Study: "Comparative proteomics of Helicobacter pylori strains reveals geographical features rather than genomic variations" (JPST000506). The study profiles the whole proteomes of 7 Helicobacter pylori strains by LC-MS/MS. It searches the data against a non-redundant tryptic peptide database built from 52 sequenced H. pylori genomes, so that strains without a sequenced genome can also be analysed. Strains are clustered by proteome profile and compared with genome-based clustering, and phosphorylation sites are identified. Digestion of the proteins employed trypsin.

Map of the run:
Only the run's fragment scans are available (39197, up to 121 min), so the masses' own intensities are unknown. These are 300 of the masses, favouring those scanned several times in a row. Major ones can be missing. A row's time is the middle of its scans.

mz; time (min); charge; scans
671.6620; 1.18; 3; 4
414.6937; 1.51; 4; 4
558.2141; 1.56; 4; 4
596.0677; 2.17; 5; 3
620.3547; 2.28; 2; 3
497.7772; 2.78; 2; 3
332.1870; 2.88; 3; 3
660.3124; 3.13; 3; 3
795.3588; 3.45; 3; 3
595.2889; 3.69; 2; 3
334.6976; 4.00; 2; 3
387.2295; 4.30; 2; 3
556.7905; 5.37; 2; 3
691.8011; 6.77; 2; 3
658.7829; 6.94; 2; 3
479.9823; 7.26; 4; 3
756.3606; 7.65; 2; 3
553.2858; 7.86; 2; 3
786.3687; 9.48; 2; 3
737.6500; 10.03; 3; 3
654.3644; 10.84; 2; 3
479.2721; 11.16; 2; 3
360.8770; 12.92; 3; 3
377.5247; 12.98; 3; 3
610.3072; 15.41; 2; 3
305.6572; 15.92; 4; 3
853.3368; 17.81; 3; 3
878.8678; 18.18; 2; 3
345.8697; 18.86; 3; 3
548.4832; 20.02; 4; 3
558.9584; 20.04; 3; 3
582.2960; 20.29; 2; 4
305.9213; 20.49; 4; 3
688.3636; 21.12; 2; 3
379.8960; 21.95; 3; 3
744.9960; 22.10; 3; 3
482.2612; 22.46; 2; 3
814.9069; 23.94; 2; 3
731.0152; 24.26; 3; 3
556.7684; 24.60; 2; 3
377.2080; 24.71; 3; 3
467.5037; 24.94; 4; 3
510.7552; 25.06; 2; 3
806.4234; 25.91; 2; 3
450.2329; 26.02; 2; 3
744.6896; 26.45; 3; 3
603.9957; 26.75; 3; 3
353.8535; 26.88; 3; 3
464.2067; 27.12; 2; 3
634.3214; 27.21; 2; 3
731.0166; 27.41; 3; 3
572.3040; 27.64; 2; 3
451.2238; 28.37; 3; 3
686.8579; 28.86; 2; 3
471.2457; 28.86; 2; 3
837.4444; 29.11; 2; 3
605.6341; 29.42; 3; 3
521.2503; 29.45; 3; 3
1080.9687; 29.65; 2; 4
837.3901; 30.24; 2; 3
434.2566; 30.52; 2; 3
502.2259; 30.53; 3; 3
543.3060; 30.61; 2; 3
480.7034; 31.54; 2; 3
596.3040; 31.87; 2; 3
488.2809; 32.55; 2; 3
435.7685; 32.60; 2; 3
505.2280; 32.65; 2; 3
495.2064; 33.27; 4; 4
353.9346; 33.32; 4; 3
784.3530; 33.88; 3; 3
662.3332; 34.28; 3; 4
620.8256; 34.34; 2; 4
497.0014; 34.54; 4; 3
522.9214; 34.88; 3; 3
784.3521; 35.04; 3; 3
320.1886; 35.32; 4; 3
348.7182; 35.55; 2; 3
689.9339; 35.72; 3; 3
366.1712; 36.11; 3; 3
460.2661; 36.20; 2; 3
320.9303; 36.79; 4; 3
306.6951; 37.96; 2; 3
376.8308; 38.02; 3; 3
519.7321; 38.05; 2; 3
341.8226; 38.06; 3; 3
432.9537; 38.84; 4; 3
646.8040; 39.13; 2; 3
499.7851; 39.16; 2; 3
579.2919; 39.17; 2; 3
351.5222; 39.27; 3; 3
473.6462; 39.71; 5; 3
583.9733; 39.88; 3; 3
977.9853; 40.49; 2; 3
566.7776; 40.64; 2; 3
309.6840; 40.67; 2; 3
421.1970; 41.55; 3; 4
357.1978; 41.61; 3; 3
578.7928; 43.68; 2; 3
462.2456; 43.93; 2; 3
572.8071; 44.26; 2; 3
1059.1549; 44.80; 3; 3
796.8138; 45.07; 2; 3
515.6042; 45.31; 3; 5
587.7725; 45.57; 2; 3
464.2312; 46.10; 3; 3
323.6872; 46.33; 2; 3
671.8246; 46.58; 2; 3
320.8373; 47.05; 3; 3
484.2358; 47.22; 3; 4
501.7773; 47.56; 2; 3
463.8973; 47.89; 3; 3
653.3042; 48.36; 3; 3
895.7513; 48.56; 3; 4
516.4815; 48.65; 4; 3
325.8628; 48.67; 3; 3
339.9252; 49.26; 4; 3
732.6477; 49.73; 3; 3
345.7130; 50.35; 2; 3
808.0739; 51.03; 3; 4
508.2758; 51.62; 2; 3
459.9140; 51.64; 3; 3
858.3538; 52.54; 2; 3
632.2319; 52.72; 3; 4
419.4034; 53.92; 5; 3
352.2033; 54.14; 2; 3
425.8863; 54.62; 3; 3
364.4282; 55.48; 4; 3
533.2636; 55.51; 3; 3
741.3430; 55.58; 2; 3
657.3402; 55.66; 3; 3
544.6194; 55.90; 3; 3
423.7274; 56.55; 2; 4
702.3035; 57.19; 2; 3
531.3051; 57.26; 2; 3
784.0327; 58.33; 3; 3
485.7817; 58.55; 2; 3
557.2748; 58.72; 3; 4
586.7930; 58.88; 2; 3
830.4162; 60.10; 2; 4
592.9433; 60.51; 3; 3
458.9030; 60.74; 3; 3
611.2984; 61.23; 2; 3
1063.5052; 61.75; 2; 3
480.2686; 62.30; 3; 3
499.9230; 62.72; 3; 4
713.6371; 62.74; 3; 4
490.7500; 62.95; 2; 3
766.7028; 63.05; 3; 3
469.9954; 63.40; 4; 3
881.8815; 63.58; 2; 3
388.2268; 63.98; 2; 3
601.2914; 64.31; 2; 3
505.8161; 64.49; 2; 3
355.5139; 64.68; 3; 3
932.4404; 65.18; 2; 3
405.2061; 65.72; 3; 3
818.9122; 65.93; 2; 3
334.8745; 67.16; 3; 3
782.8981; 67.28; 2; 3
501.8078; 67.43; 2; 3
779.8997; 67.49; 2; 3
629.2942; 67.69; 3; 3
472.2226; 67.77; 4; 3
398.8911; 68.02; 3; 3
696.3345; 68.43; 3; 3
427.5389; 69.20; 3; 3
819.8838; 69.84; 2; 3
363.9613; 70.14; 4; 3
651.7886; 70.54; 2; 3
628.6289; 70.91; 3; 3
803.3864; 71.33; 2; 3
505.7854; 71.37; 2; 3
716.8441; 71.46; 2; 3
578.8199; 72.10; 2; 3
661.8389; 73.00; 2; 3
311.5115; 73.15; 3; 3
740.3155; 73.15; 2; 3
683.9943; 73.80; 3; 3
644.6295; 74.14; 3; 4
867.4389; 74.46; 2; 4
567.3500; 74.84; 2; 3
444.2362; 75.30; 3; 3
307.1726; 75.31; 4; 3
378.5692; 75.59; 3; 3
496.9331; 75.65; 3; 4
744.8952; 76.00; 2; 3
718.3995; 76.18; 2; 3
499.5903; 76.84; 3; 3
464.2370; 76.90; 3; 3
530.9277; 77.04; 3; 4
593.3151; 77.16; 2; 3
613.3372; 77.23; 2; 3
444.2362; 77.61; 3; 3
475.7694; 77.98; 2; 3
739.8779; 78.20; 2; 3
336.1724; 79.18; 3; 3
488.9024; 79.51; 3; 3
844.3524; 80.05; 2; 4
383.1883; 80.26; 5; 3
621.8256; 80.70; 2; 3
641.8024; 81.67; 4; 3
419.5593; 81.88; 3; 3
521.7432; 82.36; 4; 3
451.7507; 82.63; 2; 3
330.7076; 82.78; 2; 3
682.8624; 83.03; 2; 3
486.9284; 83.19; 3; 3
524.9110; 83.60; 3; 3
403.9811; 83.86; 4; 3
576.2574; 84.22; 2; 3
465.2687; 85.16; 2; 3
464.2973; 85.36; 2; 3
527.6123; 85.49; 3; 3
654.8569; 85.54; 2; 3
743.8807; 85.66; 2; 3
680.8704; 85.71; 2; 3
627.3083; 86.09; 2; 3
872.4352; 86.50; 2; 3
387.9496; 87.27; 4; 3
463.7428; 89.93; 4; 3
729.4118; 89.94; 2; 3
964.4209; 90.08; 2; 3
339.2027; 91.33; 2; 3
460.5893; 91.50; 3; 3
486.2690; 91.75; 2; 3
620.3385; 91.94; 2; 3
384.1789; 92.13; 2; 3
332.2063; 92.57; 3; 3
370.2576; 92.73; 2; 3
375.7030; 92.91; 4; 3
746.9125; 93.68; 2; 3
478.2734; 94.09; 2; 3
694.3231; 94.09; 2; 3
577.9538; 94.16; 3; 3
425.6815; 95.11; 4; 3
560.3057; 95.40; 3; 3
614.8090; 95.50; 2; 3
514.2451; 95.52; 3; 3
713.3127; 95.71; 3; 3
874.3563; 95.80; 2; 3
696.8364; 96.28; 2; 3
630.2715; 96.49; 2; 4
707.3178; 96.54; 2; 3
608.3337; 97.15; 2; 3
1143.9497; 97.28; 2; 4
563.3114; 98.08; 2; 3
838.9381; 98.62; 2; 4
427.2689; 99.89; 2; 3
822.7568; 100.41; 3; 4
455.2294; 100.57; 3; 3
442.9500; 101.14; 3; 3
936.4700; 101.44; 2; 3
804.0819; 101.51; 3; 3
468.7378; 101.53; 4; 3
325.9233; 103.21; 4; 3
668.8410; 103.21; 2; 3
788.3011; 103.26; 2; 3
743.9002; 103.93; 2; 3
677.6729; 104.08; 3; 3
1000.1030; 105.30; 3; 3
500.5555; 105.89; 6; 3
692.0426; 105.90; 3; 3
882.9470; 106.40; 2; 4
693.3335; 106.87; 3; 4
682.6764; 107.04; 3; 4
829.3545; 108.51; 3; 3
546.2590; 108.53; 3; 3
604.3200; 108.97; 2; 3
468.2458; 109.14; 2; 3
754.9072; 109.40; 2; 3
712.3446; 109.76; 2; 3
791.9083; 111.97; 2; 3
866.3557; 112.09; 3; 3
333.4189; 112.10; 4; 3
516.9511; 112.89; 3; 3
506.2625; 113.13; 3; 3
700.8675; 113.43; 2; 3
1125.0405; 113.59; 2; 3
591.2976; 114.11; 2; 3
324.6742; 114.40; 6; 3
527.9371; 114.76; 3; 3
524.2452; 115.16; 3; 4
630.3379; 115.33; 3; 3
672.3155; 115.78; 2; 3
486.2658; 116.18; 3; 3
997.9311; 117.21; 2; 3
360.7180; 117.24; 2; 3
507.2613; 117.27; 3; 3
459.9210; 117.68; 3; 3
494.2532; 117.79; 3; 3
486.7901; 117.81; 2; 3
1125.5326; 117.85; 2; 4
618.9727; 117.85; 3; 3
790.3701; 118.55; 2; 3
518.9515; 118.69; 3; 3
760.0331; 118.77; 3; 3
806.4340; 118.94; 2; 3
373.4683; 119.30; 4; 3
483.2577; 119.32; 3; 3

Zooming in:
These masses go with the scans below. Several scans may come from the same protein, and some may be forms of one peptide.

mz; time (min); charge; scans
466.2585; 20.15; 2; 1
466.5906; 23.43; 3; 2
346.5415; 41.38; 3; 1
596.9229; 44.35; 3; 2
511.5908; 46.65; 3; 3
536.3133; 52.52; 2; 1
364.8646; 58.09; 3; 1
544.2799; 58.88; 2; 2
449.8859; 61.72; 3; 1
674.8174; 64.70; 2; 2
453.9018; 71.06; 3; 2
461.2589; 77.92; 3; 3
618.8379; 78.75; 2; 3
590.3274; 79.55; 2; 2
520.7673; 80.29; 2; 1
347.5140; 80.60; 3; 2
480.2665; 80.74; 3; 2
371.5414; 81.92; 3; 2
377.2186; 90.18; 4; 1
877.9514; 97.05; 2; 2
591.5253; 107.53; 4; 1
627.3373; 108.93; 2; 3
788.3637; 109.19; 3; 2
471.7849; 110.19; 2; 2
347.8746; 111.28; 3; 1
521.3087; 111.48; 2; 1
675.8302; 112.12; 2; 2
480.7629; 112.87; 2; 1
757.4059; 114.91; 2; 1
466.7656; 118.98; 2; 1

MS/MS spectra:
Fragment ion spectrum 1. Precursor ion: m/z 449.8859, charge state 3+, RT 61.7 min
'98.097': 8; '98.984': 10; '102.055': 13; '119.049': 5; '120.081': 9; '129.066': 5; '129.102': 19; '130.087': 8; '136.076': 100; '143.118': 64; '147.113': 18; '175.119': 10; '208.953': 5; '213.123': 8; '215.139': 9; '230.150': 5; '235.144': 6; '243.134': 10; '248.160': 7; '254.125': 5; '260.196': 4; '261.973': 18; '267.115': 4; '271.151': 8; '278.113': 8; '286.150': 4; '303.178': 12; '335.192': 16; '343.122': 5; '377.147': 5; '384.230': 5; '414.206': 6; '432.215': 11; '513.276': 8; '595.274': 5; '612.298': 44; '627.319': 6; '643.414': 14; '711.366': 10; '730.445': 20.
Fragment assignments:
m/z 147.113: y1 +K
m/z 248.160: y2 +T
m/z 335.192: y3 +S
m/z 612.298: y5 +YN
m/z 711.366: y6 +V
m/z 243.134: b2 +LE
m/z 129.102: y1-H2O
m/z 130.087: y1-NH3
m/z 230.150: y2-H2O
m/z 595.274: y5-NH3
m/z 215.139: a2
m/z 278.113: YN internal
m/z 102.055: imm(E)
m/z 136.076: imm(Y)
ID: LESGSYVYNSTK
How sure: 0.99

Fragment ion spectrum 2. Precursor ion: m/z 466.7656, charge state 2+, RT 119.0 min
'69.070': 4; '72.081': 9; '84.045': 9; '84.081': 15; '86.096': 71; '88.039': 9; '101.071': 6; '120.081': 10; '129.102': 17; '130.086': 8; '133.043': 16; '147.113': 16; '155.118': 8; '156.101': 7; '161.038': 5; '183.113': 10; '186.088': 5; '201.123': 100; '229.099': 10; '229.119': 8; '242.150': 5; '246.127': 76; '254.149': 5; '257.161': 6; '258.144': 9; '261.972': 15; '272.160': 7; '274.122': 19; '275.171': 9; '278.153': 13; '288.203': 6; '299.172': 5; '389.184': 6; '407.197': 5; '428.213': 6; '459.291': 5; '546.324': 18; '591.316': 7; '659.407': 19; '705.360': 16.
Fragment assignments:
m/z 147.113: y1 +K
m/z 275.171: y2 +Q
m/z 459.291: y4 +AL
m/z 546.324: y5 +S
m/z 659.407: y6 +I
m/z 274.122: b2 +C[+57.0215]L
m/z 129.102: y1-H2O
m/z 130.086: y1-NH3
m/z 257.161: y2-H2O
m/z 258.144: y2-NH3
m/z 133.043: a1
m/z 246.127: a2
m/z 183.113: IS-H2O internal
m/z 201.123: IS internal
m/z 242.150: LQ internal
m/z 254.149: ISA-H2O internal
m/z 272.160: ISA internal
m/z 84.045: imm(Q-NH3)
m/z 84.081: imm(K-NH3)
m/z 86.096: imm(L/I)
m/z 101.071: imm(Q)
ID: C[+57.0215]LISALQK
How sure: 0.99

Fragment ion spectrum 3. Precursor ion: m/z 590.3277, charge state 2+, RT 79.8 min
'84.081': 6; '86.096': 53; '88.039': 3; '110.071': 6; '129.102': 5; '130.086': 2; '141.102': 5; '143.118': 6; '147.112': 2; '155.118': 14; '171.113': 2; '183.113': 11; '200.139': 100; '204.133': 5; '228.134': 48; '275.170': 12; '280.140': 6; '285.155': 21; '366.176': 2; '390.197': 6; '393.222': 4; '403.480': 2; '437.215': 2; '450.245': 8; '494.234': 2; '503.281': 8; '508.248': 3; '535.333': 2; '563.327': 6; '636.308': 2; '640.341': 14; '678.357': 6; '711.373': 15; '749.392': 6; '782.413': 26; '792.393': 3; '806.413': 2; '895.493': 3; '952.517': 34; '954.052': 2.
Fragment assignments:
m/z 147.112: y1 +K
m/z 204.133: y2 +G
m/z 275.170: y3 +A
m/z 390.197: y4 +D
m/z 503.281: y5 +I
m/z 640.341: y6 +H
m/z 711.373: y7 +A
m/z 782.413: y8 +A
m/z 895.493: y9 +I
m/z 952.517: y10 +G
m/z 228.134: b2 +NI
m/z 285.155: b3 +G
m/z 129.102: y1-H2O
m/z 130.086: y1-NH3
m/z 200.139: a2
m/z 143.118: IG-CO internal
m/z 171.113: IG internal
m/z 280.140: AAH internal
m/z 366.176: HID internal
m/z 393.222: IAAH internal
m/z 437.215: AHID internal
m/z 84.081: imm(K-NH3)
m/z 86.096: imm(L/I)
m/z 88.039: imm(D)
m/z 110.071: imm(H)
ID: NIGIAAHIDAGK
How sure: 0.99

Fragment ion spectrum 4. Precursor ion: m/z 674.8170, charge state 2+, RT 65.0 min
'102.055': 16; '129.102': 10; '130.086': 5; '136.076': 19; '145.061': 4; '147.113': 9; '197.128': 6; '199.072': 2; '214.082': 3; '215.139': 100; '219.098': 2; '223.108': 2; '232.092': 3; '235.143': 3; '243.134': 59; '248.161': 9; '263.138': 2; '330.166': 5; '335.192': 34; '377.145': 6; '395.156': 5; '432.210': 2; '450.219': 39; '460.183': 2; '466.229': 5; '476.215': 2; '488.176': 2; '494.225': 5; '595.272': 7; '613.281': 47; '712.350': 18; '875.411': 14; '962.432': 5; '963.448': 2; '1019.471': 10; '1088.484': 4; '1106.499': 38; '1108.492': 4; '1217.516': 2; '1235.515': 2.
Relative to scan 1, the neutral mass is about 0.98 Da heavier. Shared peaks include that scan's b2, y1, y2 and y3. Moved by the same mass: that scan's y5 to 613.281, y6 to 712.350.
Fragment assignments:
m/z 147.113: y1 +K
m/z 248.161: y2 +T
m/z 335.192: y3 +S
m/z 450.219: y4 +N[+0.9840]
m/z 613.281: y5 +Y
m/z 712.350: y6 +V
m/z 875.411: y7 +Y
m/z 1019.471: y9 +GS
m/z 1106.499: y10 +S
m/z 243.134: b2 +LE
m/z 330.166: b3 +S
m/z 129.102: y1-H2O
m/z 130.086: y1-NH3
m/z 432.210: y4-H2O
m/z 595.272: y5-H2O
m/z 1088.484: y10-H2O
m/z 215.139: a2
m/z 145.061: SG internal
m/z 214.082: SGS-H2O internal
m/z 232.092: SGS internal
m/z 235.143: YV-CO internal
m/z 263.138: YV internal
m/z 395.156: SGSY internal
m/z 102.055: imm(E)
m/z 136.076: imm(Y)
ID: LESGSYVYN[+0.9840]STK
How sure: 0.99

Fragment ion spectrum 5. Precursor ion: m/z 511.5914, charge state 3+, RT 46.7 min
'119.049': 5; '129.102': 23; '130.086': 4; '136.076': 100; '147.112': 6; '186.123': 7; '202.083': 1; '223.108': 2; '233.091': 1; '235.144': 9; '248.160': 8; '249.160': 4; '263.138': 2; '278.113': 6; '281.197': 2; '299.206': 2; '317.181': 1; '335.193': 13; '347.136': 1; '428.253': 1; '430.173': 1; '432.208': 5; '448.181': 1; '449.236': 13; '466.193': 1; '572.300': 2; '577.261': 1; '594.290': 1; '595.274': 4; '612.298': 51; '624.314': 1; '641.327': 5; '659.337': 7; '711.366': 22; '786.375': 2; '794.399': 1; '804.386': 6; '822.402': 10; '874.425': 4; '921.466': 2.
Against scan 1, this peptide measures about 185.12 Da heavier. Shared peaks include scan 1's y1, y2, y3, y5 and y6. Moved by the same mass: that scan's b2 to 428.253 (b4 here).
Fragment assignments:
m/z 147.112: y1 +K
m/z 248.160: y2 +T
m/z 335.193: y3 +S
m/z 449.236: y4 +N
m/z 612.298: y5 +Y
m/z 711.366: y6 +V
m/z 874.425: y7 +Y
m/z 186.123: b2 +GK
m/z 299.206: b3 +L
m/z 428.253: b4 +E
m/z 572.300: b6 +SG
m/z 659.337: b7 +S
m/z 822.402: b8 +Y
m/z 921.466: b9 +V
m/z 129.102: y1-H2O
m/z 130.086: y1-NH3
m/z 317.181: y3-H2O
m/z 432.208: y4-NH3
m/z 594.290: y5-H2O
m/z 595.274: y5-NH3
m/z 281.197: b3-H2O
m/z 641.327: b7-H2O
m/z 804.386: b8-H2O
m/z 794.399: a8
m/z 202.083: NS internal
m/z 235.144: YV-CO internal
m/z 263.138: YV internal
m/z 278.113: YN internal
m/z 466.193: YNST internal
m/z 136.076: imm(Y)
ID: GKLESGSYVYNSTK
How sure: 0.99

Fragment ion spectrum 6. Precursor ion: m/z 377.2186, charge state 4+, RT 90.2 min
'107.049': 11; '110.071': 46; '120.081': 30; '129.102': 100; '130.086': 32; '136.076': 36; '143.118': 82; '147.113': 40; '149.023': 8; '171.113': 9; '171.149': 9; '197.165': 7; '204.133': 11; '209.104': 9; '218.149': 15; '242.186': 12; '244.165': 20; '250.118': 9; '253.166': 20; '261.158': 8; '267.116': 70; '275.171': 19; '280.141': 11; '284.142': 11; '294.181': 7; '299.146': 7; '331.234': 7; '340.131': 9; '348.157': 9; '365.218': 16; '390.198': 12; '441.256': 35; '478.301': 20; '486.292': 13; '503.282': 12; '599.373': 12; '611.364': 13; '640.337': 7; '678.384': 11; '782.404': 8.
Against scan 3, this peptide measures about 326.20 Da heavier. The peaks in common include that scan's y1, y2, y3, y4, y5, y6 and y8. Shifted by that mass: that scan's b3 to 611.364 (b5 here).
Fragment assignments:
m/z 147.113: y1 +K
m/z 204.133: y2 +G
m/z 275.171: y3 +A
m/z 390.198: y4 +D
m/z 503.282: y5 +I
m/z 640.337: y6 +H
m/z 782.404: y8 +AA
m/z 171.113: b1 +[+57.0215]-I
m/z 441.256: b3 +RN
m/z 611.364: b5 +IG
m/z 129.102: y1-H2O
m/z 130.086: y1-NH3
m/z 143.118: a1
m/z 280.141: AAH internal
m/z 110.071: imm(H)
ID: [+57.0215]-IRNIGIAAHIDAGK
How sure: 0.85
Not ruled out: anything else, probability 0.15

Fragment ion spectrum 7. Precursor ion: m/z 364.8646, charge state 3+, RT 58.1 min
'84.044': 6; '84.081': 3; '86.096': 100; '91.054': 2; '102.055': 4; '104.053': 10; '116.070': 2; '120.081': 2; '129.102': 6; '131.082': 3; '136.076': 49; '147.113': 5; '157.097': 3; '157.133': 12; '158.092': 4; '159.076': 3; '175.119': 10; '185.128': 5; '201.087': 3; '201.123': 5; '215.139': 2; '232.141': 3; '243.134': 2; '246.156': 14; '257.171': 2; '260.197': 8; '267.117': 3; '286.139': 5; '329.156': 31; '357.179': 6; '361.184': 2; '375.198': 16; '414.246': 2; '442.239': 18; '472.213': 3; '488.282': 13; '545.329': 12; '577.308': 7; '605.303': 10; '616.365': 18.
Fragment assignments:
m/z 175.119: y1 +R
m/z 246.156: y2 +A
m/z 375.198: y3 +E
m/z 488.282: y4 +L
m/z 329.156: b3 +RGD
m/z 442.239: b4 +L
m/z 605.303: b5 +Y
m/z 158.092: y1-NH3
m/z 414.246: a4
m/z 577.308: a5
m/z 201.087: EA internal
m/z 215.139: LE-CO internal
m/z 243.134: LE internal
m/z 286.139: GDL internal
m/z 84.044: imm(E-H2O)
m/z 86.096: imm(L/I)
m/z 102.055: imm(E)
m/z 136.076: imm(Y)
ID: RGDLYLEAR
How sure: 0.99

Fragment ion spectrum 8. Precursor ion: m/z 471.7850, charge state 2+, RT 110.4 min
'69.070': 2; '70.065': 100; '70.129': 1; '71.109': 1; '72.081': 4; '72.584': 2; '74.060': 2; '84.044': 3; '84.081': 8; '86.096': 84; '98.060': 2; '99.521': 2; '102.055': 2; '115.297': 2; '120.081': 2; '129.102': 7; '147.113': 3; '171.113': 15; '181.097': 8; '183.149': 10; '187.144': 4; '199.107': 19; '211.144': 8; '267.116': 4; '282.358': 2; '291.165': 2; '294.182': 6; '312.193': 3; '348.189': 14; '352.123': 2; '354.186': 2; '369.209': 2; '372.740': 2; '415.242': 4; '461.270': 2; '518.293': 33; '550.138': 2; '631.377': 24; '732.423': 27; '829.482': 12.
Fragment assignments:
m/z 147.113: y1 +K
m/z 291.165: y3 +SG
m/z 348.189: y4 +G
m/z 461.270: y5 +I
m/z 518.293: y6 +G
m/z 631.377: y7 +I
m/z 732.423: y8 +T
m/z 829.482: y9 +P
m/z 415.242: y9(2+)
m/z 211.144: b2 +IP
m/z 312.193: b3 +T
m/z 129.102: y1-H2O
m/z 294.182: b3-H2O
m/z 183.149: a2
m/z 171.113: IG internal
m/z 181.097: PT-H2O internal
m/z 199.107: PT internal
m/z 70.065: imm(P)
m/z 74.060: imm(T)
m/z 84.081: imm(K-NH3)
m/z 86.096: imm(L/I)
ID: IPTIGIGSGK
How sure: 0.99

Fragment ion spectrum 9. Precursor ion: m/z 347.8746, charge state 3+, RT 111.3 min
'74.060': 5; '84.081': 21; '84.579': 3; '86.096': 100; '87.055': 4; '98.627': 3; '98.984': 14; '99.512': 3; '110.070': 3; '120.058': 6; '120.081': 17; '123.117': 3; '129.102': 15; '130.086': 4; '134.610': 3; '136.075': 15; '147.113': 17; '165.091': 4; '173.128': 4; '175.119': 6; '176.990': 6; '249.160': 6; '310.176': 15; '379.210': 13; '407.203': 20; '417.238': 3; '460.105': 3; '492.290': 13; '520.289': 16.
Fragment assignments:
m/z 147.113: y1 +K
m/z 74.060: y1(2+)
m/z 310.176: y2 +Y
m/z 407.203: b3 +RSY
m/z 520.289: b4 +L
m/z 129.102: y1-H2O
m/z 130.086: y1-NH3
m/z 379.210: a3
m/z 492.290: a4
m/z 84.081: imm(K-NH3)
m/z 86.096: imm(L/I)
m/z 136.075: imm(Y)
ID: RSYLVLYK
How sure: 0.95

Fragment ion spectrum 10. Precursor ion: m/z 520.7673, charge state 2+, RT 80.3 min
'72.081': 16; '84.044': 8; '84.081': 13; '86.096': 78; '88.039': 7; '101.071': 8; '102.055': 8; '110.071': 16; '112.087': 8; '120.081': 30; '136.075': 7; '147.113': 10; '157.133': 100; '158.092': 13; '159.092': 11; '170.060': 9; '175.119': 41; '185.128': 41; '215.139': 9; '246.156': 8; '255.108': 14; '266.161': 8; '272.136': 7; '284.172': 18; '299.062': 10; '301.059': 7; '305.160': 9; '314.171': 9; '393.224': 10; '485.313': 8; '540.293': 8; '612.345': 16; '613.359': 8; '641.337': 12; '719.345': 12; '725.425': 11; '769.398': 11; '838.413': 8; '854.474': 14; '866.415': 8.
Fragment assignments:
m/z 175.119: y1 +R
m/z 393.224: y3 +AF
m/z 540.293: y4 +F
m/z 641.337: y5 +T
m/z 769.398: y6 +Q
m/z 272.136: b2 +DR
m/z 719.345: b6
m/z 866.415: b7 +F
m/z 158.092: y1-NH3
m/z 305.160: y2-NH3
m/z 255.108: b2-NH3
m/z 88.039: a1
m/z 84.044: imm(Q-NH3)
m/z 101.071: imm(Q)
m/z 112.087: imm(R-NH3)
m/z 120.081: imm(F)
ID: DRQTFAFR
How sure: 0.99

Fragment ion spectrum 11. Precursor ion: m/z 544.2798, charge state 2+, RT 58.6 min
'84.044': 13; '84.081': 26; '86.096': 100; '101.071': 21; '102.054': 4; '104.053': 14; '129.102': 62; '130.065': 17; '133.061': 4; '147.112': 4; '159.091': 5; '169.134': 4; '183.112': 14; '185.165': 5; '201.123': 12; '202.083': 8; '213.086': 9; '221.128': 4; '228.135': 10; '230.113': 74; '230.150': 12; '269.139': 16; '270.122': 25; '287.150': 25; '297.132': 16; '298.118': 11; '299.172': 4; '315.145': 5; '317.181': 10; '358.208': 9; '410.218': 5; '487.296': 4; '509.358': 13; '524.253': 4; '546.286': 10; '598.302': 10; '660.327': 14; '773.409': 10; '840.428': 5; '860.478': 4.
Fragment assignments:
m/z 133.061: y1 +N
m/z 230.113: y2 +P
m/z 358.208: y3 +K
m/z 546.286: y5 +ST
m/z 660.327: y6 +N
m/z 773.409: y7 +L
m/z 315.145: b2 +QW
m/z 213.086: y2-NH3
m/z 221.128: y4-H2O(2+)
m/z 297.132: b2-H2O
m/z 298.118: b2-NH3
m/z 410.218: b3-H2O
m/z 840.428: b7-H2O
m/z 101.071: a1
m/z 287.150: a2
m/z 202.083: NS internal
m/z 228.135: LN internal
m/z 230.150: TK internal
m/z 299.172: STK-H2O internal
m/z 317.181: STK internal
m/z 84.044: imm(Q-NH3)
m/z 84.081: imm(K-NH3)
m/z 86.096: imm(L/I)
m/z 159.091: imm(W)
ID: QWLNSTKPN
How sure: 0.99

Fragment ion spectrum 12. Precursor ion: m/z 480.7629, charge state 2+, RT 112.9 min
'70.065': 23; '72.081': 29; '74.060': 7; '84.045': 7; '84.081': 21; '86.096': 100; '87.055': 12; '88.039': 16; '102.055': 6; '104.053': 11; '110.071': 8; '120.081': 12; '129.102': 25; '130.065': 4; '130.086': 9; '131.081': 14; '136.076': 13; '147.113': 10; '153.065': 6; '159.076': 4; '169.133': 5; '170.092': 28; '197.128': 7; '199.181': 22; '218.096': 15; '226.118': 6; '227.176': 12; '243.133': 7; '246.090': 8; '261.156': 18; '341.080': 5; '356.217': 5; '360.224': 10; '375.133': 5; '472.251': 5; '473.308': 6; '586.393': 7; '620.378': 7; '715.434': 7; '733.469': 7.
Fragment assignments:
m/z 147.113: y1 +K
m/z 261.156: y2 +N
m/z 360.224: y3 +V
m/z 473.308: y4 +L
m/z 586.393: y5 +L
m/z 715.434: y6 +E
m/z 246.090: b2 +NM
m/z 375.133: b3 +E
m/z 129.102: y1-H2O
m/z 130.086: y1-NH3
m/z 87.055: a1
m/z 218.096: a2
m/z 472.251: p-NH3(2+)
m/z 199.181: LL-CO internal
m/z 227.176: LL internal
m/z 243.133: EL internal
m/z 356.217: ELL internal
m/z 72.081: imm(V)
m/z 84.045: imm(E-H2O)
m/z 84.081: imm(K-NH3)
m/z 86.096: imm(L/I)
m/z 102.055: imm(E)
m/z 104.053: imm(M)
ID: NMELLVNK
How sure: 0.99

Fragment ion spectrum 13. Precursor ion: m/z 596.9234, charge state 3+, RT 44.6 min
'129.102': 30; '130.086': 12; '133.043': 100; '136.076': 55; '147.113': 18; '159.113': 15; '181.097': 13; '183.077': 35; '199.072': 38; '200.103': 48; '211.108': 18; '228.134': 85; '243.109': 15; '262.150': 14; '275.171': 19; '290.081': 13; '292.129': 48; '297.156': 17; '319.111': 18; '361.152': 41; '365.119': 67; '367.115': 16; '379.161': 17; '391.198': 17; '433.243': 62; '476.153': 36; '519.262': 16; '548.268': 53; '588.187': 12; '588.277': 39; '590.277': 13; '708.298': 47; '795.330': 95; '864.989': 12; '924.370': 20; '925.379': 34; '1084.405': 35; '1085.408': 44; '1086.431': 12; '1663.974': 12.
Fragment assignments:
m/z 147.113: y1 +K
m/z 275.171: y3 +GA
m/z 433.243: y5 +GT
m/z 548.268: y6 +D
m/z 708.298: y7 +C[+57.0215]
m/z 795.330: y8 +S
m/z 924.370: y9 +E
m/z 1084.405: y10 +C[+57.0215]
m/z 228.134: b2 +VQ
m/z 391.198: b3 +Y
m/z 129.102: y1-H2O
m/z 130.086: y1-NH3
m/z 211.108: b2-NH3
m/z 588.277: b5-H2O
m/z 290.081: C[+57.0215]E internal
m/z 292.129: QY internal
m/z 361.152: YQS-H2O internal
m/z 379.161: YQS internal
m/z 133.043: imm(C(cam))
m/z 136.076: imm(Y)
m/z 1085.408: y10 isotope
ID: VQYQSVC[+57.0215]ESC[+57.0215]DGTGAK
How sure: 0.99

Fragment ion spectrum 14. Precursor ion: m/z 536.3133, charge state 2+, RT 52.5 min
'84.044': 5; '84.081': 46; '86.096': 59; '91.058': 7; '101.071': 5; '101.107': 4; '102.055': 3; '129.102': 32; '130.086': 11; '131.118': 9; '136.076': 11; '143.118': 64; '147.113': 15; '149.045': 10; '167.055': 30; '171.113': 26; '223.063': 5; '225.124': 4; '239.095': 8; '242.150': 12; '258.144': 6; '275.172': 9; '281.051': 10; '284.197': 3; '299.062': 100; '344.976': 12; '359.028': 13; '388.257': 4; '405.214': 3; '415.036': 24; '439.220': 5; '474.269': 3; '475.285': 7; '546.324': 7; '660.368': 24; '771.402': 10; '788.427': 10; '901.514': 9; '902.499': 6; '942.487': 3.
Fragment assignments:
m/z 147.113: y1 +K
m/z 275.172: y3 +GA
m/z 388.257: y4 +L
m/z 475.285: y5 +S
m/z 546.324: y6 +A
m/z 660.368: y7 +N
m/z 788.427: y8 +Q
m/z 901.514: y9 +L
m/z 171.113: b2 +AV
m/z 284.197: b3 +L
m/z 129.102: y1-H2O
m/z 130.086: y1-NH3
m/z 258.144: y3-NH3
m/z 771.402: y8-NH3
m/z 143.118: a2
m/z 242.150: LQ internal
m/z 84.044: imm(Q-NH3)
m/z 84.081: imm(K-NH3)
m/z 86.096: imm(L/I)
m/z 101.071: imm(Q)
m/z 101.107: imm(K)
ID: AVLQNASLGAK
How sure: 0.99

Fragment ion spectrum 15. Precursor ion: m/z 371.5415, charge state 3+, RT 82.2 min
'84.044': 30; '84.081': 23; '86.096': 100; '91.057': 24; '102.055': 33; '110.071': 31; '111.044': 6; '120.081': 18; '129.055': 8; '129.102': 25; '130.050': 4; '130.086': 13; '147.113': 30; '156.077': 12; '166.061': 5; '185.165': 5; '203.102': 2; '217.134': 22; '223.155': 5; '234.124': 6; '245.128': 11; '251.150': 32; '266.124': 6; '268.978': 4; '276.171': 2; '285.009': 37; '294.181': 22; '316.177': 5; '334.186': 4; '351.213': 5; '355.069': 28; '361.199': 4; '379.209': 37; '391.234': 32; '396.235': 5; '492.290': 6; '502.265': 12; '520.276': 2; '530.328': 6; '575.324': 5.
Fragment assignments:
m/z 147.113: y1 +K
m/z 294.181: y2 +F
m/z 391.234: y3 +P
m/z 520.276: y4 +E
m/z 251.150: b2 +LH
m/z 379.209: b3 +Q
m/z 492.290: b4 +I
m/z 129.102: y1-H2O
m/z 130.086: y1-NH3
m/z 276.171: y2-H2O
m/z 502.265: y4-H2O
m/z 361.199: b3-H2O
m/z 575.324: b5-H2O
m/z 223.155: a2
m/z 351.213: a3
m/z 217.134: PF-CO internal
m/z 245.128: PF internal
m/z 266.124: HQ internal
m/z 84.044: imm(E-H2O)
m/z 84.081: imm(K-NH3)
m/z 86.096: imm(L/I)
m/z 102.055: imm(E)
m/z 110.071: imm(H)
m/z 120.081: imm(F)
ID: LHQITEPFK
How sure: 0.99

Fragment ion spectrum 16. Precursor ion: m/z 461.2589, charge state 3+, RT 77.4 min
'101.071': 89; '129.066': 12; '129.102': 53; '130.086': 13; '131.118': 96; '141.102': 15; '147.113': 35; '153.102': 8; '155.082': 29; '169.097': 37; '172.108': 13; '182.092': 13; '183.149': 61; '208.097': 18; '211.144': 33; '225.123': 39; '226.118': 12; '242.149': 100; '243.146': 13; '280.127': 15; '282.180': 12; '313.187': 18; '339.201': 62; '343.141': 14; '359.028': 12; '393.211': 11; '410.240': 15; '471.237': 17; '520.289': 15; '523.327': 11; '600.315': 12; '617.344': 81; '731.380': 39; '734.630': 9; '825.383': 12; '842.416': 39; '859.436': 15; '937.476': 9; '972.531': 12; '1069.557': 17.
Fragment assignments:
m/z 147.113: y1 +K
m/z 520.289: y4 +MNK
m/z 617.344: y5 +P
m/z 731.380: y6 +N
m/z 859.436: y7 +Q
m/z 972.531: y8 +L
m/z 242.149: b2 +IQ
m/z 313.187: b3 +A
m/z 410.240: b4 +P
m/z 523.327: b5 +L
m/z 129.102: y1-H2O
m/z 130.086: y1-NH3
m/z 600.315: y5-NH3
m/z 842.416: y7-NH3
m/z 225.123: b2-NH3
m/z 393.211: b4-NH3
m/z 282.180: APL internal
m/z 339.201: PLQ internal
m/z 343.141: NPM internal
m/z 471.237: PMNK internal
m/z 101.071: imm(Q)
ID: IQAPLQNPMNKK
How sure: 0.99

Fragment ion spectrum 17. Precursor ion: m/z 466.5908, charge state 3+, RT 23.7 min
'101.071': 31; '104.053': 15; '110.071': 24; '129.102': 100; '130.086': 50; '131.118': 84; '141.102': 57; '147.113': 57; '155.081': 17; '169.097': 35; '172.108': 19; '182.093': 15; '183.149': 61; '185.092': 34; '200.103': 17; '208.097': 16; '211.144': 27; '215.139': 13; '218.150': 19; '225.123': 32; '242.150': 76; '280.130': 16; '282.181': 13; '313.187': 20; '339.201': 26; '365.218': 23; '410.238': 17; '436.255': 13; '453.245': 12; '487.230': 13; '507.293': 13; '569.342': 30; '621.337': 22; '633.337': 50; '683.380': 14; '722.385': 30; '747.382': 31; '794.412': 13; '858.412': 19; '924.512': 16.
Against scan 16, this peptide measures about 16.00 Da heavier. Recurring here: scan 16's b2, b3, b4 and y1. Shifted by that mass: scan 16's y5 to 633.337, y6 to 747.382.
Fragment assignments:
m/z 147.113: y1 +K
m/z 633.337: y5
m/z 747.382: y6 +N
m/z 242.150: b2 +IQ
m/z 313.187: b3 +A
m/z 410.238: b4 +P
m/z 129.102: y1-H2O
m/z 130.086: y1-NH3
m/z 569.342: y5-CH4SO
m/z 683.380: y6-CH4SO
m/z 858.412: y7-NH3
m/z 225.123: b2-NH3
m/z 282.181: APL internal
m/z 339.201: PLQ internal
m/z 453.245: PLQN internal
m/z 487.230: PM[+15.9949]NK internal
m/z 101.071: imm(Q)
m/z 104.053: imm(M)
ID: IQAPLQNPM[+15.9949]NKK
How sure: 0.99

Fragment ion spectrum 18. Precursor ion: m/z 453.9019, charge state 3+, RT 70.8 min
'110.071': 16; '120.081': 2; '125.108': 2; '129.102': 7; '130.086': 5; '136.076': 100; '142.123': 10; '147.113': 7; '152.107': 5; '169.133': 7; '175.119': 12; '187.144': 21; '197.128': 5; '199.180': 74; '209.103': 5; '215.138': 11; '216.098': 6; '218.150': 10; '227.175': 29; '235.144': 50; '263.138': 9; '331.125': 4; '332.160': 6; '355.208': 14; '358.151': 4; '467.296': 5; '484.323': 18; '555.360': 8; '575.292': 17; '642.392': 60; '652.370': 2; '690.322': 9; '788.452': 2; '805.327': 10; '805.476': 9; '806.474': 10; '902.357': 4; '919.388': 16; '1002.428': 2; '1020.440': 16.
Fragment assignments:
m/z 147.113: y1 +K
m/z 218.150: y2 +A
m/z 355.208: y3 +H
m/z 575.292: y5 +GY
m/z 690.322: y6 +D
m/z 919.388: y8 +ND
m/z 1020.440: y9 +T
m/z 227.175: b2 +IL
m/z 129.102: y1-H2O
m/z 130.086: y1-NH3
m/z 902.357: y8-NH3
m/z 1002.428: y9-H2O
m/z 652.370: b6-H2O
m/z 199.180: a2
m/z 187.144: LT-CO internal
m/z 197.128: LT-H2O internal
m/z 209.103: HA internal
m/z 215.138: LT internal
m/z 216.098: TN internal
m/z 331.125: TND internal
m/z 358.151: GYH internal
m/z 110.071: imm(H)
m/z 136.076: imm(Y)
ID: ILLTNDDGYHAK
How sure: 0.99

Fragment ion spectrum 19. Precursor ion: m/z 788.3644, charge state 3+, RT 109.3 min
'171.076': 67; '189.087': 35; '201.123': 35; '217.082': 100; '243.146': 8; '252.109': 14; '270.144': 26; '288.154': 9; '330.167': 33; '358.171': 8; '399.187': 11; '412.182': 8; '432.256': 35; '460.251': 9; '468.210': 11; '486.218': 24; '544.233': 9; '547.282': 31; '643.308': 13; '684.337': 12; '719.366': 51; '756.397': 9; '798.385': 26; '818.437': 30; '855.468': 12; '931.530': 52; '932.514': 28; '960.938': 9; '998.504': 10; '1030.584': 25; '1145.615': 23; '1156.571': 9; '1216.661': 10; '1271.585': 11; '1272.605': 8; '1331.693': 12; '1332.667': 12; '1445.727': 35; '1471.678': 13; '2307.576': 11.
Fragment assignments:
m/z 460.251: y4
m/z 547.282: y5 +S
m/z 684.337: y6 +H
m/z 798.385: y7 +N
m/z 217.082: b2 +TD
m/z 330.167: b3 +L
m/z 399.187: b4-H2O
m/z 486.218: b5-H2O
m/z 189.087: a2
m/z 270.144: LSS-H2O internal
m/z 288.154: LSS internal
ID: TDLSSLSM[+15.9949]AEDSTPLNHSNAQK with an M+1 precursor
How sure: 0.90

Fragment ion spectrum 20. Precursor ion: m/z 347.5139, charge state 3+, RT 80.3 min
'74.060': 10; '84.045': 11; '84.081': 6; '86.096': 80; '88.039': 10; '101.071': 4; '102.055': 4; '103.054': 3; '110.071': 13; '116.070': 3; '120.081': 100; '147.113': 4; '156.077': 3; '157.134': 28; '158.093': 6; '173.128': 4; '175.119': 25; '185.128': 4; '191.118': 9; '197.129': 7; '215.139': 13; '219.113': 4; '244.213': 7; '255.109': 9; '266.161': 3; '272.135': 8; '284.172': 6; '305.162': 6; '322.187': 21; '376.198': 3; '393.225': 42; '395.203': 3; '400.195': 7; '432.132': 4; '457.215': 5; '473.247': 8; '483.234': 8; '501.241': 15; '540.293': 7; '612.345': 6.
Same neutral mass as scan 10, in a different charge state and at about the same time. Shared peaks include that scan's b2, y1, y3 and y4.
Fragment assignments:
m/z 175.119: y1 +R
m/z 322.187: y2 +F
m/z 393.225: y3 +A
m/z 540.293: y4 +F
m/z 272.135: b2 +DR
m/z 400.195: b3 +Q
m/z 501.241: b4 +T
m/z 158.093: y1-NH3
m/z 305.162: y2-NH3
m/z 376.198: y3-NH3
m/z 255.109: b2-NH3
m/z 483.234: b4-H2O
m/z 88.039: a1
m/z 473.247: a4
m/z 191.118: FA-CO internal
m/z 219.113: FA internal
m/z 74.060: imm(T)
m/z 84.045: imm(Q-NH3)
m/z 101.071: imm(Q)
m/z 120.081: imm(F)
ID: DRQTFAFR
How sure: 0.99

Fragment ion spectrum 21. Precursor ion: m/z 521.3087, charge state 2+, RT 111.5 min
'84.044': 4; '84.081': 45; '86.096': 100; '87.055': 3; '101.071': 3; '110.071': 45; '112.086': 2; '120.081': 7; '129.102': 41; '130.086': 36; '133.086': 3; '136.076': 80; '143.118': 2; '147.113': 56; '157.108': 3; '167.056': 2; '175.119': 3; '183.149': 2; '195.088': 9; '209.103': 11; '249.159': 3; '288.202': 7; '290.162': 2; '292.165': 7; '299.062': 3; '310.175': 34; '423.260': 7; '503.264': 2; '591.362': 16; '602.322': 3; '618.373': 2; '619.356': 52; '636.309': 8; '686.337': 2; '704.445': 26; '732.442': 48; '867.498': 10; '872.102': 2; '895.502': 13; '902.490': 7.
Fragment assignments:
m/z 147.113: y1 +K
m/z 310.175: y2 +Y
m/z 423.260: y3 +L
m/z 619.356: b5
m/z 732.442: b6 +L
m/z 895.502: b7 +Y
m/z 129.102: y1-H2O
m/z 130.086: y1-NH3
m/z 292.165: y2-H2O
m/z 867.498: y7-H2O
m/z 503.264: b4-NH3
m/z 591.362: a5
m/z 704.445: a6
m/z 84.081: imm(K-NH3)
m/z 86.096: imm(L/I)
m/z 112.086: imm(R-NH3)
m/z 136.076: imm(Y)
ID: RSYLVLYK
How sure: 0.90

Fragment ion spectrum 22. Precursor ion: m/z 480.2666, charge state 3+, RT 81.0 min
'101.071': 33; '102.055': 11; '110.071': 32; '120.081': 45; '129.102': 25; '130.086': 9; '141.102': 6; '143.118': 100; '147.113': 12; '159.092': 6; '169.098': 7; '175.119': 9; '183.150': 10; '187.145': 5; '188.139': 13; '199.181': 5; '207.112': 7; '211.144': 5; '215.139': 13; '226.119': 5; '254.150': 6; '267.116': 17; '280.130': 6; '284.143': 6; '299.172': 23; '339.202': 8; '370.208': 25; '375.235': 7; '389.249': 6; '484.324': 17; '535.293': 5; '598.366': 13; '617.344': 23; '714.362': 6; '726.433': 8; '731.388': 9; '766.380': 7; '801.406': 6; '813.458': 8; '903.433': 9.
Relative to scan 16, this peptide measures about 57.02 Da heavier. The peaks in common include scan 16's y1, y5 and y6. Moved by the same mass: scan 16's b2 to 299.172, b3 to 370.208.
Fragment assignments:
m/z 147.113: y1 +K
m/z 389.249: y3 +NK
m/z 617.344: y5 +PM
m/z 731.388: y6 +N
m/z 535.293: y9(2+) +PLQ
m/z 299.172: b2 +[+57.0215]-IQ
m/z 370.208: b3 +A
m/z 129.102: y1-H2O
m/z 130.086: y1-NH3
m/z 714.362: y6-NH3
m/z 143.118: a1
m/z 339.202: PLQ internal
m/z 101.071: imm(Q)
ID: [+57.0215]-IQAPLQNPMNKK
How sure: 0.70
Not ruled out: anything else, probability 0.30

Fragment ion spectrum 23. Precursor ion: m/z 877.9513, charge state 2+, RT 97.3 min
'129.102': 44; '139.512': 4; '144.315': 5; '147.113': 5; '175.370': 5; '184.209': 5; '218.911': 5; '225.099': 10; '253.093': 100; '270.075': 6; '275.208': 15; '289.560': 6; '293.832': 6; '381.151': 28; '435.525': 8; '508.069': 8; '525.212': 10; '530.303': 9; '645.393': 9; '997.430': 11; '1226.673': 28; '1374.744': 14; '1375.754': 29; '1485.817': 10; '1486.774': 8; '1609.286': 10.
Fragment assignments:
m/z 147.113: y1 +K
m/z 275.208: y2 +K
m/z 645.393: y6
m/z 1374.744: y13
m/z 253.093: b2 +DH
m/z 381.151: b3 +Q
m/z 997.430: b9
m/z 129.102: y1-H2O
m/z 225.099: a2
ID: DHQGSETIEIGEAIKK
How sure: 0.90

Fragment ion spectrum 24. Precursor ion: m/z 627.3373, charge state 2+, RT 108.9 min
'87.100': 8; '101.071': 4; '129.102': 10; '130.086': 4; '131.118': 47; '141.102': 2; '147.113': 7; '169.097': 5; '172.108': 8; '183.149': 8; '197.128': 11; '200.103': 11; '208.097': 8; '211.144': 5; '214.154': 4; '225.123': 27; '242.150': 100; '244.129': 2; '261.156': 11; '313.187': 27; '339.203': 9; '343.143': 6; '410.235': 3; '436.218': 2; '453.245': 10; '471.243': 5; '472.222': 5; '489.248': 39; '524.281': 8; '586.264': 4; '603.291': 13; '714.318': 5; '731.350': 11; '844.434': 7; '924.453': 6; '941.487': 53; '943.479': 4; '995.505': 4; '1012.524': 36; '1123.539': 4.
Compared with scan 16, this peptide measures about 128.09 Da lighter. Shared peaks include that scan's b2, b3, b4 and y1. Shifted by that mass: scan 16's y5 to 489.248 (y4 here), y6 to 603.291 (y5 here), y7 to 731.350 (y6 here), y8 to 844.434 (y7 here).
Fragment assignments:
m/z 147.113: y1 +K
m/z 261.156: y2 +N
m/z 489.248: y4 +PM
m/z 603.291: y5 +N
m/z 731.350: y6 +Q
m/z 844.434: y7 +L
m/z 941.487: y8 +P
m/z 471.243: y8(2+)
m/z 1012.524: y9 +A
m/z 242.150: b2 +IQ
m/z 313.187: b3 +A
m/z 410.235: b4 +P
m/z 129.102: y1-H2O
m/z 130.086: y1-NH3
m/z 244.129: y2-NH3
m/z 472.222: y4-NH3
m/z 586.264: y5-NH3
m/z 714.318: y6-NH3
m/z 924.453: y8-NH3
m/z 995.505: y9-NH3
m/z 225.123: b2-NH3
m/z 214.154: a2
m/z 141.102: AP-CO internal
m/z 169.097: AP internal
m/z 172.108: QA-CO internal
m/z 183.149: PL-CO internal
m/z 200.103: QA internal
m/z 211.144: PL internal
m/z 339.203: PLQ internal
m/z 343.143: NPM internal
m/z 453.245: PLQN internal
m/z 101.071: imm(Q)
ID: IQAPLQNPMNK
How sure: 0.99

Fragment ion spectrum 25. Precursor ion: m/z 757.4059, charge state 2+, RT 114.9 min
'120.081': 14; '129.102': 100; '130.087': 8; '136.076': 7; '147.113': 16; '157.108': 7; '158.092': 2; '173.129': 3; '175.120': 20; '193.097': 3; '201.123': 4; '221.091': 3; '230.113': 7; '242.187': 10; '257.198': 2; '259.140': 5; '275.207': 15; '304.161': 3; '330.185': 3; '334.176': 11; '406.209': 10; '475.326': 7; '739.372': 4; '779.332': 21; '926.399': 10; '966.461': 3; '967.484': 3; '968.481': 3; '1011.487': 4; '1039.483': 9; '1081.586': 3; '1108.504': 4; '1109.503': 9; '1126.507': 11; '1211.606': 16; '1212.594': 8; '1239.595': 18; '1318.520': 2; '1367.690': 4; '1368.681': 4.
Fragment assignments:
m/z 147.113: y1 +K
m/z 275.207: y2 +K
m/z 475.326: y4 +SL
m/z 779.332: b6
m/z 926.399: b7 +F
m/z 1039.483: b8 +I
m/z 1126.507: b9 +S
m/z 1239.595: b10 +L
m/z 1367.690: b11 +K
m/z 129.102: y1-H2O
m/z 130.087: y1-NH3
m/z 257.198: y2-H2O
m/z 1108.504: b9-H2O
m/z 1011.487: a8
m/z 1211.606: a10
m/z 120.081: imm(F)
m/z 136.076: imm(Y)
ID: RYSEQDFISLKK
How sure: 0.99

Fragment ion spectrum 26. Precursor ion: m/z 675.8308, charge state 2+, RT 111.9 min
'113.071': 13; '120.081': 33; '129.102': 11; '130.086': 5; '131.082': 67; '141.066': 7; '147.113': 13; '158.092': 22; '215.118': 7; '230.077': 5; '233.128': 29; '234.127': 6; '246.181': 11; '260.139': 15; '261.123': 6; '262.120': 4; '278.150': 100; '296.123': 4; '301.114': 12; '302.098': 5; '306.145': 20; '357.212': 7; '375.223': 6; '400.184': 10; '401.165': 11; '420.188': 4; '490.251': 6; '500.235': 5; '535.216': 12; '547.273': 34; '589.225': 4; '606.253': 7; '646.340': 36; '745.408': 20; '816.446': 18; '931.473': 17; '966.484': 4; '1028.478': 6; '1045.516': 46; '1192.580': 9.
Fragment assignments:
m/z 147.113: y1 +K
m/z 246.181: y2 +V
m/z 375.223: y3 +E
m/z 490.251: y4 +D
m/z 547.273: y5 +G
m/z 646.340: y6 +V
m/z 745.408: y7 +V
m/z 816.446: y8 +A
m/z 931.473: y9 +D
m/z 1045.516: y10 +N
m/z 1192.580: y11 +F
m/z 306.145: b2 +[+57.0215]-TF
m/z 420.188: b3 +N
m/z 535.216: b4 +D
m/z 606.253: b5 +A
m/z 129.102: y1-H2O
m/z 130.086: y1-NH3
m/z 357.212: y3-H2O
m/z 589.225: b5-NH3
m/z 131.082: a1
m/z 278.150: a2
m/z 230.077: ND internal
m/z 262.120: FN internal
m/z 301.114: NDA internal
m/z 302.098: GDE internal
m/z 400.184: NDAV internal
m/z 401.165: VGDE internal
m/z 120.081: imm(F)
ID: [+57.0215]-TFNDAVVGDEVK
How sure: 0.65
Not ruled out: anything else, probability 0.35

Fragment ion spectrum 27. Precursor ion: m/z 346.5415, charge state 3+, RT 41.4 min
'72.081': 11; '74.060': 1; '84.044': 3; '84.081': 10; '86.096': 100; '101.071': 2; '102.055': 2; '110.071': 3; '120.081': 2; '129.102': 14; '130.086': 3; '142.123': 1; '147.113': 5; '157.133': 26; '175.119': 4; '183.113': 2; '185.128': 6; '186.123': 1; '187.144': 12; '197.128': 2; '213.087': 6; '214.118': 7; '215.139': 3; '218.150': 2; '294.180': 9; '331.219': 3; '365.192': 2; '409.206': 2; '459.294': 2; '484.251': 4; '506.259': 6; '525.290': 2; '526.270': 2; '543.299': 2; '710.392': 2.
Fragment assignments:
m/z 147.113: y1 +K
m/z 74.060: y1(2+)
m/z 218.150: y2 +A
m/z 459.294: y4 +LQ
m/z 710.392: y6 +NH
m/z 215.139: b2 +IT
m/z 129.102: y1-H2O
m/z 130.086: y1-NH3
m/z 197.128: b2-H2O
m/z 187.144: a2
m/z 365.192: LNH internal
m/z 84.044: imm(Q-NH3)
m/z 84.081: imm(K-NH3)
m/z 86.096: imm(L/I)
m/z 101.071: imm(Q)
m/z 110.071: imm(H)
ID: ITLNHLQAK
How sure: 0.99

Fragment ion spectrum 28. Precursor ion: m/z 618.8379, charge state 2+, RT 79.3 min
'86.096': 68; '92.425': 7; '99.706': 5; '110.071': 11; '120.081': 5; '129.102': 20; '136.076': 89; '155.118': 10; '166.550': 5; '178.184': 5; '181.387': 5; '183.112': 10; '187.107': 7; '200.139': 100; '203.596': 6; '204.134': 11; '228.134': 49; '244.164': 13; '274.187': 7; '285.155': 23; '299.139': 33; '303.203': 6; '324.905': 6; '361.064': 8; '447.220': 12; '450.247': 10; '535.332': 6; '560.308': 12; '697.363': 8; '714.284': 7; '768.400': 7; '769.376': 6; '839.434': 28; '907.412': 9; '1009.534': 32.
Compared with scan 3, the neutral mass is about 57.02 Da heavier. The peaks in common include that scan's b2, b3 and y2. Shifted by that mass: scan 3's y4 to 447.220, y5 to 560.308, y6 to 697.363, y7 to 768.400, y8 to 839.434.
Fragment assignments:
m/z 204.134: y2 +GK
m/z 447.220: y4 +D[+57.0215]A
m/z 560.308: y5 +I
m/z 697.363: y6 +H
m/z 768.400: y7 +A
m/z 839.434: y8 +A
m/z 1009.534: y10 +GI
m/z 228.134: b2 +NI
m/z 285.155: b3 +G
m/z 129.102: y1-H2O
m/z 187.107: y2-NH3
m/z 200.139: a2
m/z 86.096: imm(L/I)
m/z 110.071: imm(H)
ID: NIGIAAHID[+57.0215]AGK
How sure: 0.65
Not ruled out: NIGIAAHIDAGK[+57.0215], probability 0.05; anything else, probability 0.30

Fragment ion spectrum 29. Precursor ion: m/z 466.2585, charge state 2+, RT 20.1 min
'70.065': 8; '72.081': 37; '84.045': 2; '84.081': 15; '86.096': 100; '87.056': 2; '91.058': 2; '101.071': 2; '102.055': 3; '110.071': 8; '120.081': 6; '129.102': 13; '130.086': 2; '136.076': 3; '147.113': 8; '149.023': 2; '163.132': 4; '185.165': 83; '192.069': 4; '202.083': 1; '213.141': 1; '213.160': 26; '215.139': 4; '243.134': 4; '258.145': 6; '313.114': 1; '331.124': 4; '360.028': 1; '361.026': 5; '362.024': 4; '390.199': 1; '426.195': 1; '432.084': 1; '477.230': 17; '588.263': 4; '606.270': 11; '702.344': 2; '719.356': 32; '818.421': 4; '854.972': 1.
Fragment assignments:
m/z 147.113: y1 +K
m/z 390.199: y3 +NE
m/z 477.230: y4 +S
m/z 606.270: y5 +E
m/z 719.356: y6 +L
m/z 818.421: y7 +V
m/z 213.160: b2 +LV
m/z 129.102: y1-H2O
m/z 130.086: y1-NH3
m/z 258.145: y2-H2O
m/z 588.263: y5-H2O
m/z 185.165: a2
m/z 202.083: SN internal
m/z 215.139: LE-CO internal
m/z 243.134: LE internal
m/z 313.114: ESN-H2O internal
m/z 331.124: ESN internal
m/z 72.081: imm(V)
m/z 84.045: imm(E-H2O)
m/z 84.081: imm(K-NH3)
m/z 86.096: imm(L/I)
m/z 87.056: imm(N)
m/z 102.055: imm(E)
ID: LVLESNEK
How sure: 0.99

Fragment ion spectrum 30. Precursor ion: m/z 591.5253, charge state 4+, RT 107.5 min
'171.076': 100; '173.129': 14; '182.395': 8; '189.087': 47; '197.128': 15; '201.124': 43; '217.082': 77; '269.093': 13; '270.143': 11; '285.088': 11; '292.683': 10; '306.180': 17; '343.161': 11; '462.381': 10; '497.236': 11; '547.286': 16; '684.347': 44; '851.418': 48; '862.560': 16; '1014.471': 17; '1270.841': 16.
Fragment assignments:
m/z 547.286: y5
m/z 684.347: y6 +H
m/z 217.082: b2 +TD
m/z 189.087: a2
ID: TDLSSLSM[+15.9949]AEDSTPLNHSNAQK with an M+1 precursor
How sure: 0.50
Not ruled out: TDLSSLSM[+15.9949]AEDSTPLN[+0.9840]HSNAQK, probability 0.10; anything else, probability 0.40

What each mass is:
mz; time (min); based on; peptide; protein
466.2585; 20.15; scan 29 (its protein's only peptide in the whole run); LVLESNEK; Glycosyltransferase family 25 protein (A0ABD7CCV5) (rests on one peptide)
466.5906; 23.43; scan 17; IQAPLQNPM[+15.9949]NKK; Polyisoprenoid-binding protein (A0A0J8GYW4)
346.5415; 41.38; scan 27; ITLNHLQAK; panB
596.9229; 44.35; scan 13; VQYQSVC[+57.0215]ESC[+57.0215]DGTGAK; dnaJ
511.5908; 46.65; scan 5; GKLESGSYVYNSTK; fusA
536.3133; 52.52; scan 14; AVLQNASLGAK; nnrD
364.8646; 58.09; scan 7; RGDLYLEAR; dnaJ
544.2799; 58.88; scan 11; QWLNSTKPN; Uncharacterized protein (A0AAE7P7T9)
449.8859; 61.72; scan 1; LESGSYVYNSTK; fusA
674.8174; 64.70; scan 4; LESGSYVYN[+0.9840]STK; fusA
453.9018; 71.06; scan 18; ILLTNDDGYHAK; surE
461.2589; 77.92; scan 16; IQAPLQNPMNKK; Polyisoprenoid-binding protein (A0A0J8GYW4)
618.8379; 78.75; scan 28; NIGIAAHID[+57.0215]AGK (uncertain); fusA, if the peptide is right
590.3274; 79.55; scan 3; NIGIAAHIDAGK; fusA
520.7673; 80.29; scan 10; DRQTFAFR; dnaJ
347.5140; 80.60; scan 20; DRQTFAFR; dnaJ
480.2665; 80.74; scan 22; [+57.0215]-IQAPLQNPMNKK (uncertain); Polyisoprenoid-binding protein (A0A0J8GYW4), if the peptide is right
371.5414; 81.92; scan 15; LHQITEPFK; Glycosyltransferase family 8 protein (A0A7K1P199)
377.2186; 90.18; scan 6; [+57.0215]-IRNIGIAAHIDAGK; fusA
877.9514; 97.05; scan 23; DHQGSETIEIGEAIKK; Uncharacterized protein (A0AAE7P7T9)
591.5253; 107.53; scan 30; TDLSSLSM[+15.9949]AEDSTPLNHSNAQK with an M+1 precursor (only a guess); Outer membrane protein assembly factor YaeT (A0A6F8EI13), if the peptide is right
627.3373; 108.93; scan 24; IQAPLQNPMNK; Polyisoprenoid-binding protein (A0A0J8GYW4)
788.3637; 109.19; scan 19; TDLSSLSM[+15.9949]AEDSTPLNHSNAQK with an M+1 precursor; Outer membrane protein assembly factor YaeT (A0A6F8EI13)
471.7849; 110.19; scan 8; IPTIGIGSGK; panB
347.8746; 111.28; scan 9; RSYLVLYK; trhP
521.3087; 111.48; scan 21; RSYLVLYK; trhP
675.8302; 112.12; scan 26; [+57.0215]-TFNDAVVGDEVK (uncertain); Polyisoprenoid-binding protein (A0A0J8GYW4), if the peptide is right
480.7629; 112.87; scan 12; NMELLVNK; Outer membrane protein assembly factor YaeT (A0A6F8EI13)
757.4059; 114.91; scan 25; RYSEQDFISLKK; Tellurite resistance TerB family protein (A0ABD7CCJ5)
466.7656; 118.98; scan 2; C[+57.0215]LISALQK; trhP

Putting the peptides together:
- Scans 1, 3, 4, 5 and 6: 4 peptides of Elongation factor G (fusA, P56002). These scans cover residues 10-23 and 333-346 of its 692 residues. Scan 28 may belong here too.
- Scans 2, 9 and 21: 2 peptides of tRNA hydroxylation protein P (trhP, P56113). These scans cover residues 178-185 and 377-384 of its 422 residues.
- Scans 7, 10, 13 and 20: 3 peptides of Chaperone protein DnaJ (dnaJ, A0A1Q2PQG5). These scans cover residues 137-152, 238-246 and 297-304 of its 369 residues.
- Scans 8 and 27: 2 peptides of 3-methyl-2-oxobutanoate hydroxymethyltransferase (panB, O25698). These scans cover residues 11-19 and 203-212 of its 270 residues.
- Scans 11 and 23: 2 peptides of Uncharacterized protein (HG562_03020, A0AAE7P7T9). These scans cover residues 96-111 and 167-175 of its 175 residues.
- Scans 12 and 19: 2 peptides of Outer membrane protein assembly factor YaeT (A0A6F8EI13). These scans cover residues 26-47 and 417-424 of its 510 residues. Scan 30 may belong here too.
- Scans 16, 17 and 24: 2 peptides of Polyisoprenoid-binding protein (HK440_07125, A0A0J8GYW4). These scans cover residues 129-140 of its 182 residues. Scans 22 and 26 may belong here too.